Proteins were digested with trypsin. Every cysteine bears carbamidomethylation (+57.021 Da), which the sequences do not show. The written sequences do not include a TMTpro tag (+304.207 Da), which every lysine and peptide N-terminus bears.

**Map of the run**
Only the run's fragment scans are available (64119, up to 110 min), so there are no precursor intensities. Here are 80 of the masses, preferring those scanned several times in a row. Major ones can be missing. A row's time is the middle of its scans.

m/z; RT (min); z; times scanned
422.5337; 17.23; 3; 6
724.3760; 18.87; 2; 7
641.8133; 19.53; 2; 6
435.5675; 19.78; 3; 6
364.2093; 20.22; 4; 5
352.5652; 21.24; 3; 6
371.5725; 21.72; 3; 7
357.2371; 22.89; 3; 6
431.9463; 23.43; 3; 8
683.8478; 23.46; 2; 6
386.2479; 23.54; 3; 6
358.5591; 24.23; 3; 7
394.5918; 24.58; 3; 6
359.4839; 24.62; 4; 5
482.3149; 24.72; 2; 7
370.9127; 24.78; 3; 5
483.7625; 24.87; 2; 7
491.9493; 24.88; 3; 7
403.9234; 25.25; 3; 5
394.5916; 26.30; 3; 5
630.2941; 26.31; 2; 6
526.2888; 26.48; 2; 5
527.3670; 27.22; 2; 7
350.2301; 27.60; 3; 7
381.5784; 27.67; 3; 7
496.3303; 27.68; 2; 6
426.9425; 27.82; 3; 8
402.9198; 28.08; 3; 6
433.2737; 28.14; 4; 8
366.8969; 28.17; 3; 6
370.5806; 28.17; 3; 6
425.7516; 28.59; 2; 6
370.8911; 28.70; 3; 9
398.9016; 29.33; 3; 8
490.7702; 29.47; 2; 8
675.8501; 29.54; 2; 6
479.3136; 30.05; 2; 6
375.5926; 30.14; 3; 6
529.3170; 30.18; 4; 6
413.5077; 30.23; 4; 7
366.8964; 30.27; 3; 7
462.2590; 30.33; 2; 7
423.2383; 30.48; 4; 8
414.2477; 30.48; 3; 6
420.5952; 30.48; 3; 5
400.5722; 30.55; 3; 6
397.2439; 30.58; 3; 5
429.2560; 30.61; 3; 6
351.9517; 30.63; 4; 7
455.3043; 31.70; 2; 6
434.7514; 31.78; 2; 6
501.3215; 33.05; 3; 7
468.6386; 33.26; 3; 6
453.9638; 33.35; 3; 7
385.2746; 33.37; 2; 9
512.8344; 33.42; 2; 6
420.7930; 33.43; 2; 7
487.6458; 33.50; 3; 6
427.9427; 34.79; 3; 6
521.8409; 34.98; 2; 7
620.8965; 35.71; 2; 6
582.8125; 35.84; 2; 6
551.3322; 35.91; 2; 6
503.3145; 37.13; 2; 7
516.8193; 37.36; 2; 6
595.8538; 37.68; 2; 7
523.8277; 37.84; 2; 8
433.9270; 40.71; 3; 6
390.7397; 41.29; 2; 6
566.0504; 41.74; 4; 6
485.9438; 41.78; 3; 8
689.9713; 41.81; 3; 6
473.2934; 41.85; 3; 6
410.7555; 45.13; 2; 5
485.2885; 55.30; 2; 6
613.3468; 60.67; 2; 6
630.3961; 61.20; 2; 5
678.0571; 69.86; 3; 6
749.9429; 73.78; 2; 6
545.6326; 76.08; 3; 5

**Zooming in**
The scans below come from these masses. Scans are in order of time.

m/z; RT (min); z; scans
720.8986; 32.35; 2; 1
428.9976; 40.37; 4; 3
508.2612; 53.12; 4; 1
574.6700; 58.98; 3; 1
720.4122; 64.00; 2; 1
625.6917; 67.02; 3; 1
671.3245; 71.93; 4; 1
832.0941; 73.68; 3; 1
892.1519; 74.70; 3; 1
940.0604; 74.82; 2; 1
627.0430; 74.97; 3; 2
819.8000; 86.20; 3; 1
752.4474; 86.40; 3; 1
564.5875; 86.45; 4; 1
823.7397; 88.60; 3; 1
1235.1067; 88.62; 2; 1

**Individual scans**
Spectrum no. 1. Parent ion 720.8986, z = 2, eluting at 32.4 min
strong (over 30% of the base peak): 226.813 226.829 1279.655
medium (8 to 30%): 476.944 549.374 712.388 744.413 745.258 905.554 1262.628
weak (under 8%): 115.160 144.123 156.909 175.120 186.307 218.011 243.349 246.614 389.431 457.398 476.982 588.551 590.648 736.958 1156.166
Candidate peptides: unidentified

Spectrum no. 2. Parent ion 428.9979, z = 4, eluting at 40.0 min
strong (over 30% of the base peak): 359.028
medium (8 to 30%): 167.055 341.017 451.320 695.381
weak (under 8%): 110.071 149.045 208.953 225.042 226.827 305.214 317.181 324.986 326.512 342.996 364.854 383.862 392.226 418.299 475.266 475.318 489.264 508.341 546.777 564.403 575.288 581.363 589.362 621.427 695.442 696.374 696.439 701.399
Candidate peptides:
  VEEFPADIGK [60%]
Assignments: 305.214 -> cleaved tag, 451.320 -> y1, 508.341 -> y2, 621.427 -> y3

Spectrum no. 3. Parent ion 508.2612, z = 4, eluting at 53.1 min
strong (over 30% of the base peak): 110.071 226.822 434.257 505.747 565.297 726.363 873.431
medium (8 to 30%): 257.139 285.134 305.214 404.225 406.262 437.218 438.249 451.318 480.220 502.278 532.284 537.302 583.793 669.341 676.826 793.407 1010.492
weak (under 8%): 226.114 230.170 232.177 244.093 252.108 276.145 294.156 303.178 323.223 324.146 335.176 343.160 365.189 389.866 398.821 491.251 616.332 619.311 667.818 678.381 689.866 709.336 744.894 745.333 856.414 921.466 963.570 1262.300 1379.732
Candidate peptides:
  EMLDAGVHFGHQTQR [99%]
Assignments: 110.071 -> immonium H, 244.093 -> internal DAG, 257.139 -> internal HF-CO, 285.134 -> internal HF, 294.156 -> internal GVH, 303.178 -> y2, 305.214 -> cleaved tag, 335.176 -> y5 2+, 343.160 -> internal DAGV, 404.225 -> y3, 406.262 -> a1, 434.257 -> b1, 437.218 -> y7 2+, 505.747 -> y8 2+, 532.284 -> y4, 537.302 -> a2, 565.297 -> b2, 583.793 -> y10 2+, 619.311 -> y11 2+, 667.818 -> y12-H2O 2+, 669.341 -> y5, 676.826 -> y12 2+, 678.381 -> b3, 709.336 -> y6-NH3, 726.363 -> y6, 793.407 -> b4, 873.431 -> y7, 921.466 -> b6, 1010.492 -> y8

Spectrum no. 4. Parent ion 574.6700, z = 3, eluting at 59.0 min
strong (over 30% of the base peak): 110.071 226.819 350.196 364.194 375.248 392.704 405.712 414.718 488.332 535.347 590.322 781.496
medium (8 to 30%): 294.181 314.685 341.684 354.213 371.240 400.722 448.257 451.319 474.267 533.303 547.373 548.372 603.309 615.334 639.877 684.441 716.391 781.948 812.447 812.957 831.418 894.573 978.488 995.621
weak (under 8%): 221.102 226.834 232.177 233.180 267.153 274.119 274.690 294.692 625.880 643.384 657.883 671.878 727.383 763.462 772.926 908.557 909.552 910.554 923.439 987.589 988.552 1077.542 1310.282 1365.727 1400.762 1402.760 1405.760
Candidate peptides:
  NNGHTLPTLVPVR [99%]
Assignments: 110.071 -> immonium H, 354.213 -> y3-NH3, 364.194 -> b4 2+, 371.240 -> y3, 405.712 -> b5-H2O 2+, 414.718 -> b5 2+, 533.303 -> b2, 590.322 -> b3, 684.441 -> y6, 716.391 -> b11-NH3 2+, 727.383 -> b4, 781.496 -> y7, 894.573 -> y8, 995.621 -> y9

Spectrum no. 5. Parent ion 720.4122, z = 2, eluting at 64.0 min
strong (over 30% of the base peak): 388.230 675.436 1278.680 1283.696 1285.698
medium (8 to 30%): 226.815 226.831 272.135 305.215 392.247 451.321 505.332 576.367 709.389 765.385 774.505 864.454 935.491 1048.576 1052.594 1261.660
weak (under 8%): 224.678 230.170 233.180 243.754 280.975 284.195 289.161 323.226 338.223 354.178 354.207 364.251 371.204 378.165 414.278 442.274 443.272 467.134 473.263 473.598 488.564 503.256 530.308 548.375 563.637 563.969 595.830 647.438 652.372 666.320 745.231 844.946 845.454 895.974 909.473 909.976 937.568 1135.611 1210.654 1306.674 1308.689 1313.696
Candidate peptides:
  SLAVVYDVNR [99%]
Assignments: 272.135 -> y2-NH3, 284.195 -> internal LAV, 289.161 -> y2, 305.215 -> cleaved tag, 364.251 -> a1, 371.204 -> y3-NH3, 378.165 -> internal VYD, 388.230 -> y3, 392.247 -> b1, 503.256 -> y4, 505.332 -> b2, 548.375 -> a3, 576.367 -> b3, 647.438 -> a4, 666.320 -> y5, 675.436 -> b4, 765.385 -> y6, 774.505 -> b5, 864.454 -> y7, 935.491 -> y8, 937.568 -> b6, 1048.576 -> y9, 1052.594 -> b7

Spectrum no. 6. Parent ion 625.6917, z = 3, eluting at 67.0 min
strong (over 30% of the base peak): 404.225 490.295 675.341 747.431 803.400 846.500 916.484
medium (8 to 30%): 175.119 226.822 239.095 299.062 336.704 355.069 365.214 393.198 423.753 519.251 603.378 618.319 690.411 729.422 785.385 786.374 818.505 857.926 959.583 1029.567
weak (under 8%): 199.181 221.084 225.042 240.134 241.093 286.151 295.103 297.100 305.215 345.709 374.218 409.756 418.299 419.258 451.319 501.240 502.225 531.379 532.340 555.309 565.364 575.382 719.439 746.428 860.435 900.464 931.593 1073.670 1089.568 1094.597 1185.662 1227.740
Candidate peptides:
  GQISGVLIQGVDTQR [99%]
Assignments: 175.119 -> y1, 286.151 -> y2-NH3, 305.215 -> cleaved tag, 393.198 -> y7-H2O 2+, 404.225 -> y3, 490.295 -> b2, 501.240 -> y4-H2O, 502.225 -> y4-NH3, 519.251 -> y4, 575.382 -> a3, 603.378 -> b3, 618.319 -> y5, 675.341 -> y6, 690.411 -> b4, 719.439 -> a5, 729.422 -> b5-H2O, 747.431 -> b5, 785.385 -> y7-H2O, 786.374 -> y7-NH3, 803.400 -> y7, 818.505 -> a6, 846.500 -> b6, 916.484 -> y8, 931.593 -> a7, 959.583 -> b7, 1029.567 -> y9, 1185.662 -> y11

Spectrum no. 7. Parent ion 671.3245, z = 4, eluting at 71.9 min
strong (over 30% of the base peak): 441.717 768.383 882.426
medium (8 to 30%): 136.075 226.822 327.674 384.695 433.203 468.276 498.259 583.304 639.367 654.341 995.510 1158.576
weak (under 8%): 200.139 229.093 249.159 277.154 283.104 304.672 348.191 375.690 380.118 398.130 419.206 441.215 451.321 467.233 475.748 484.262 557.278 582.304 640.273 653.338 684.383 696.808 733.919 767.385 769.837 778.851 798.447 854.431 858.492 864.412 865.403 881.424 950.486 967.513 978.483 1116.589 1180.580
Candidate peptides:
  GYGGNAGRNYQPDGSLDAAEAHR at M+2 [30%]
Assignments: 136.075 -> immonium Y, 327.674 -> y6 2+, 583.304 -> y5, 654.341 -> y6, 864.412 -> b7-NH3

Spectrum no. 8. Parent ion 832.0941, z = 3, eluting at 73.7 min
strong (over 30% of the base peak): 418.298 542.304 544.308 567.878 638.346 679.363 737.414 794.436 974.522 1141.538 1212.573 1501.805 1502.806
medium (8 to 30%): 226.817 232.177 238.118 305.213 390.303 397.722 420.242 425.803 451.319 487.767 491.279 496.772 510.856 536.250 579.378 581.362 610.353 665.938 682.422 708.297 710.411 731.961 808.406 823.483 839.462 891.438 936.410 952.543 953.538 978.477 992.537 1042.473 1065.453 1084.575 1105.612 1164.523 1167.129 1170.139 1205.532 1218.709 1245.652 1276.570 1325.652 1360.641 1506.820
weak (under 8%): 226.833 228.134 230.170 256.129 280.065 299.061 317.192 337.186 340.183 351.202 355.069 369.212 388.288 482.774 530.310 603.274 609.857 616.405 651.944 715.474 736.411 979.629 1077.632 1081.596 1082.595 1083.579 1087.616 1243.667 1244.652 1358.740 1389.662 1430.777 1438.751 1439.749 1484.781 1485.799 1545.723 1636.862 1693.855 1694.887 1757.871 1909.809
Candidate peptides:
  DAFVGPTLIAYSM(ox)EHPGAAAR [99%]
Assignments: 238.118 -> internal GPT-H2O, 256.129 -> internal GPT, 305.213 -> cleaved tag, 317.192 -> y3, 340.183 -> y7 2+, 369.212 -> internal GPTL, 420.242 -> b1, 491.279 -> b2, 542.304 -> y6, 603.274 -> y11 2+, 610.353 -> a3, 638.346 -> b3, 679.363 -> y7, 737.414 -> b4, 794.436 -> b5, 808.406 -> y8, 891.438 -> y9-CH4SO, 974.522 -> b7-H2O, 978.477 -> y10-CH4SO, 992.537 -> b7, 1042.473 -> y10, 1077.632 -> a8, 1087.616 -> b8-H2O, 1105.612 -> b8, 1141.538 -> y11-CH4SO, 1205.532 -> y11, 1212.573 -> y12-CH4SO, 1218.709 -> b9, 1276.570 -> y12, 1325.652 -> y13-CH4SO, 1389.662 -> y13, 1438.751 -> y14-CH4SO, 1439.749 -> y14-CH4SO isotope, 1693.855 -> y17-CH4SO, 1757.871 -> y17
Further peaks fit a co-eluting peptide: IKVANPVVELDGDEMTR/3 at m/z 832.13, with 536.250 -> y4, 708.297 -> y6, 936.410 -> y8, 1065.453 -> y9, 1164.523 -> y10, 1360.641 -> y12, 1545.723 -> y14

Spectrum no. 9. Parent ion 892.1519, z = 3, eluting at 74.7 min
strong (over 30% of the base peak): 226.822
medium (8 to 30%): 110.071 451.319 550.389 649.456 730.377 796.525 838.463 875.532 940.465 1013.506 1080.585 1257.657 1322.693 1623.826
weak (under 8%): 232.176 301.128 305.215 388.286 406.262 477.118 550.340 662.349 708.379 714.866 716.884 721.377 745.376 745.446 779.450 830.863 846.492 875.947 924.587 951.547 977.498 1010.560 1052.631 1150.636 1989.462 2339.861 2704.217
Candidate peptides:
  TFGVEIENQHYQQFVVK [99%]
Assignments: 110.071 -> immonium H, 301.128 -> internal HY, 305.215 -> cleaved tag, 406.262 -> b1, 451.319 -> y1, 550.389 -> y2, 649.456 -> y3, 721.377 -> b10-H2O 2+, 730.377 -> b10 2+, 796.525 -> y4, 838.463 -> b5, 875.947 -> b12 2+, 924.587 -> y5, 951.547 -> b6, 1013.506 -> b14 2+, 1080.585 -> b7, 1322.693 -> b9

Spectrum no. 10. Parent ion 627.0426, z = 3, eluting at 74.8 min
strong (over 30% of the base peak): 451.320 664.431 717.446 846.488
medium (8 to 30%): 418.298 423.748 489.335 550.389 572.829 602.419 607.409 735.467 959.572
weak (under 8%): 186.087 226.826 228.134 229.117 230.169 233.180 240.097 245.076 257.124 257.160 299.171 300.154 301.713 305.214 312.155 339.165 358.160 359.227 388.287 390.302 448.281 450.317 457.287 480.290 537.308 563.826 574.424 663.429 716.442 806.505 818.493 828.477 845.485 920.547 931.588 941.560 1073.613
Candidate peptides:
  LALDEINAAGGVK [99%]
Assignments: 186.087 -> internal NA, 228.134 -> internal IN, 229.117 -> internal LD, 245.076 -> internal DE, 257.124 -> internal NAA, 299.171 -> internal INA, 300.154 -> internal ALD, 305.214 -> cleaved tag, 358.160 -> internal LDE, 390.302 -> a1, 418.298 -> b1, 451.320 -> y1, 489.335 -> b2, 550.389 -> y2, 572.829 -> y9-H2O 2+, 574.424 -> a3, 602.419 -> b3, 607.409 -> y3, 664.431 -> y4, 717.446 -> b4, 735.467 -> y5, 806.505 -> y6, 818.493 -> a5, 828.477 -> b5-H2O, 846.488 -> b5, 920.547 -> y7, 941.560 -> b6-H2O, 959.572 -> b6, 1073.613 -> b7

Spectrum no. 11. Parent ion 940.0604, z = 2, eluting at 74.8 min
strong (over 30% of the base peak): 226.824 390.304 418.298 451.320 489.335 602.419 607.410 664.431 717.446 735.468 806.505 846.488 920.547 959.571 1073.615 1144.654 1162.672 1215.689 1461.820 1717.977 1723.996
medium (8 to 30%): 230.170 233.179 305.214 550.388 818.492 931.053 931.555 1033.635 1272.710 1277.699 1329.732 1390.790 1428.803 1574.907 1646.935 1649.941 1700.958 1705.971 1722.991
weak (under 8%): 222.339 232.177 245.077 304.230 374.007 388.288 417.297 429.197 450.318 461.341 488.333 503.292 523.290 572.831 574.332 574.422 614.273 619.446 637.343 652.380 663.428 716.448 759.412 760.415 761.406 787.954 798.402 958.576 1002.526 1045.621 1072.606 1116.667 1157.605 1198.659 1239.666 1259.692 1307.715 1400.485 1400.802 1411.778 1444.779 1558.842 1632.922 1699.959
Same neutral mass as scan 10, at another charge and at about the same time. Recurring here: scan 10's b7, y1, y2, y3, y4, y5, y6 and y7.
Candidate peptides:
  LALDEINAAGGVK [99%]
Assignments: 245.077 -> internal DE, 305.214 -> cleaved tag, 390.304 -> a1, 418.298 -> b1, 429.197 -> internal ALDE, 451.320 -> y1, 461.341 -> a2, 489.335 -> b2, 550.388 -> y2, 572.831 -> y9-H2O 2+, 574.422 -> a3, 602.419 -> b3, 607.410 -> y3, 664.431 -> y4, 717.446 -> b4, 735.468 -> y5, 806.505 -> y6, 818.492 -> a5, 846.488 -> b5, 920.547 -> y7, 931.053 -> prec-H2O 2+, 931.555 -> prec-NH3 2+, 959.571 -> b6, 1033.635 -> y8, 1045.621 -> a7, 1073.615 -> b7, 1144.654 -> b8, 1162.672 -> y9, 1198.659 -> b9-NH3, 1215.689 -> b9, 1259.692 -> y10-H2O, 1272.710 -> b10, 1277.699 -> y10, 1329.732 -> b11, 1390.790 -> y11, 1400.802 -> a12, 1411.778 -> b12-NH3, 1428.803 -> b12, 1461.820 -> y12

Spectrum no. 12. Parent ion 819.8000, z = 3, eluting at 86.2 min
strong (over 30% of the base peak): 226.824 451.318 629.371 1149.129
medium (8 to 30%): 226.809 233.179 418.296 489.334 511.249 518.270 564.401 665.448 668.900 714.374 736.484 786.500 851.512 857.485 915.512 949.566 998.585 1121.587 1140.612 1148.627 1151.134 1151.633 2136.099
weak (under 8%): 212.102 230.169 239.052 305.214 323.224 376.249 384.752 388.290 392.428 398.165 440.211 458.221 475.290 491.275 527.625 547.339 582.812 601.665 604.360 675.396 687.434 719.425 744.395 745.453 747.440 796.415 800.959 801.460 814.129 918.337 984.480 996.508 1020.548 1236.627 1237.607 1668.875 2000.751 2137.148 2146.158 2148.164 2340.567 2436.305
Candidate peptides:
  LEEKLDTYLDGNGLLR [99%]
Assignments: 305.214 -> cleaved tag, 418.296 -> b1, 547.339 -> b2, 629.371 -> y6, 668.900 -> b6 2+, 719.425 -> b7 2+, 744.395 -> y7, 800.959 -> b8 2+, 801.460 -> b8 2+ isotope, 814.129 -> prec-NH3 3+, 857.485 -> y8, 1020.548 -> y9, 1121.587 -> y10, 1236.627 -> y11

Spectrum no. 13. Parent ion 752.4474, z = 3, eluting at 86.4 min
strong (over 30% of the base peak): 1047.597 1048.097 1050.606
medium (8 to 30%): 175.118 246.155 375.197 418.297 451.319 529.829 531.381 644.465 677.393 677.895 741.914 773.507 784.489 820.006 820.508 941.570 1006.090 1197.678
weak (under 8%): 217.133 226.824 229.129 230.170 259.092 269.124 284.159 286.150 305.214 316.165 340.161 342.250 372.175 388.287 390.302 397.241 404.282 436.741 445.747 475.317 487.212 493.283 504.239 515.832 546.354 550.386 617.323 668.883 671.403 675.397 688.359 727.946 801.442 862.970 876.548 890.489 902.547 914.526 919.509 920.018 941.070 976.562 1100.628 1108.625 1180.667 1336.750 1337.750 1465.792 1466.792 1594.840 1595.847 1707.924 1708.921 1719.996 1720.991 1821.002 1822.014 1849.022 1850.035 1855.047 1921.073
Candidate peptides:
  LLLEERPSVILAIEEAR [99%]
Assignments: 175.118 -> y1, 229.129 -> y2-NH3, 246.155 -> y2, 259.092 -> internal EE, 284.159 -> internal PSV, 286.150 -> internal ER, 305.214 -> cleaved tag, 372.175 -> internal LEE, 375.197 -> y3, 390.302 -> a1, 397.241 -> internal PSVI, 418.297 -> b1, 487.212 -> y4-NH3, 504.239 -> y4, 529.829 -> b6 2+, 531.381 -> b2, 617.323 -> y5, 644.465 -> b3, 668.883 -> y12-NH3 2+, 671.403 -> b9 2+, 677.393 -> y12 2+, 677.895 -> y12 2+ isotope, 688.359 -> y6, 727.946 -> b10 2+, 741.914 -> y13 2+, 773.507 -> b4, 784.489 -> b11 2+, 801.442 -> y7, 820.006 -> b12 2+, 820.508 -> b12 2+ isotope, 862.970 -> y15 2+, 876.548 -> b13 2+, 902.547 -> b5, 914.526 -> y8, 941.070 -> b14 2+, 941.570 -> b14 2+ isotope, 1100.628 -> y10, 1197.678 -> y11, 1336.750 -> y12-NH3, 1337.750 -> y12-NH3 isotope, 1465.792 -> y13-NH3, 1594.840 -> y14-NH3, 1595.847 -> y14-NH3 isotope, 1707.924 -> y15-NH3, 1708.921 -> y15-NH3 isotope, 1821.002 -> y16-NH3, 1822.014 -> y16-NH3 isotope

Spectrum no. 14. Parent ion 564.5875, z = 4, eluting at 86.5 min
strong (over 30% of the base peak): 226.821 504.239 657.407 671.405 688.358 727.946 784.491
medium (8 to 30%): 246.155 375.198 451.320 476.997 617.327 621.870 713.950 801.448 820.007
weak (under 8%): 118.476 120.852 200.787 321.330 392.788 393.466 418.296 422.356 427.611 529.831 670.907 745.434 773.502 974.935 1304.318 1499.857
The same neutral mass as scan 13, at another charge and at about the same time. The peaks in common include scan 13's b11 2+, b12 2+, y2, y3, y4, y5, y6 and y7.
Candidate peptides:
  LLLEERPSVILAIEEAR [99%]
Assignments: 246.155 -> y2, 375.198 -> y3, 418.296 -> b1, 504.239 -> y4, 529.831 -> b6 2+, 617.327 -> y5, 621.870 -> b8 2+, 671.405 -> b9 2+, 688.358 -> y6, 727.946 -> b10 2+, 773.502 -> b4, 784.491 -> b11 2+, 801.448 -> y7, 820.007 -> b12 2+

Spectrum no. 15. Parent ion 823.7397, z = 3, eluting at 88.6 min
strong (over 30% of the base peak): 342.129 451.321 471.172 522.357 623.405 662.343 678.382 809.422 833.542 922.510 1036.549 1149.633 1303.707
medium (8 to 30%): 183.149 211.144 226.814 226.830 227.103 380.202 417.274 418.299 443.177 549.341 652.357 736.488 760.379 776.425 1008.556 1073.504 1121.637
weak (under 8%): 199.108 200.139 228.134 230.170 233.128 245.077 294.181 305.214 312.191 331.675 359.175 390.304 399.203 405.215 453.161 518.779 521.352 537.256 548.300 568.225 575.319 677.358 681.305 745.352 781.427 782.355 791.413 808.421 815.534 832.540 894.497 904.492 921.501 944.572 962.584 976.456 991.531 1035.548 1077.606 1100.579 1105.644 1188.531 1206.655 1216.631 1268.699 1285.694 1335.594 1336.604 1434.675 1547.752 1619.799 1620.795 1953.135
Candidate peptides:
  NENPYIVFDPTDFQFYR [90%]
Assignments: 305.214 -> cleaved tag, 537.256 -> y8 2+, 548.300 -> b2, 662.343 -> b3, 760.379 -> y5, 976.456 -> y7, 1035.548 -> b6, 1073.504 -> y8, 1188.531 -> y9, 1335.594 -> y10, 1336.604 -> y10 isotope, 1434.675 -> y11, 1547.752 -> y12

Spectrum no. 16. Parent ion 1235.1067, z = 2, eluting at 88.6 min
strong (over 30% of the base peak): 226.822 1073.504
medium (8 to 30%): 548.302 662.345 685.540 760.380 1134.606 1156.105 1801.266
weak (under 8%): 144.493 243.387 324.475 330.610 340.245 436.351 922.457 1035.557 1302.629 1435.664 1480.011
The same neutral mass as scan 15, in a different charge state and at about the same time. Recurring here: that scan's b2, b3, b6, y5 and y8.
Candidate peptides:
  NENPYIVFDPTDFQFYR [90%]
Assignments: 548.302 -> b2, 662.345 -> b3, 760.380 -> y5, 922.457 -> b5, 1035.557 -> b6, 1073.504 -> y8, 1134.606 -> b7

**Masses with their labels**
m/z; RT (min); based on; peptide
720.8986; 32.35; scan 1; unknown
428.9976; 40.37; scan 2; VEEFPADIGK (uncertain)
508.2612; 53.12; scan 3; EMLDAGVHFGHQTQR
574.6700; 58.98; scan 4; NNGHTLPTLVPVR
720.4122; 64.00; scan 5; SLAVVYDVNR
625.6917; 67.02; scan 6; GQISGVLIQGVDTQR
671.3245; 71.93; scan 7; GYGGNAGRNYQPDGSLDAAEAHR at M+2 (only a guess)
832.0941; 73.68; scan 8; DAFVGPTLIAYSM(ox)EHPGAAAR
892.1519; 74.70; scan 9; TFGVEIENQHYQQFVVK
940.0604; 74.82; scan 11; LALDEINAAGGVK
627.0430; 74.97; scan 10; LALDEINAAGGVK
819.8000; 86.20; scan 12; LEEKLDTYLDGNGLLR
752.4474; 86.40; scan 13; LLLEERPSVILAIEEAR
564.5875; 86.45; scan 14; LLLEERPSVILAIEEAR
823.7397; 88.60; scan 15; NENPYIVFDPTDFQFYR
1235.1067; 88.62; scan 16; NENPYIVFDPTDFQFYR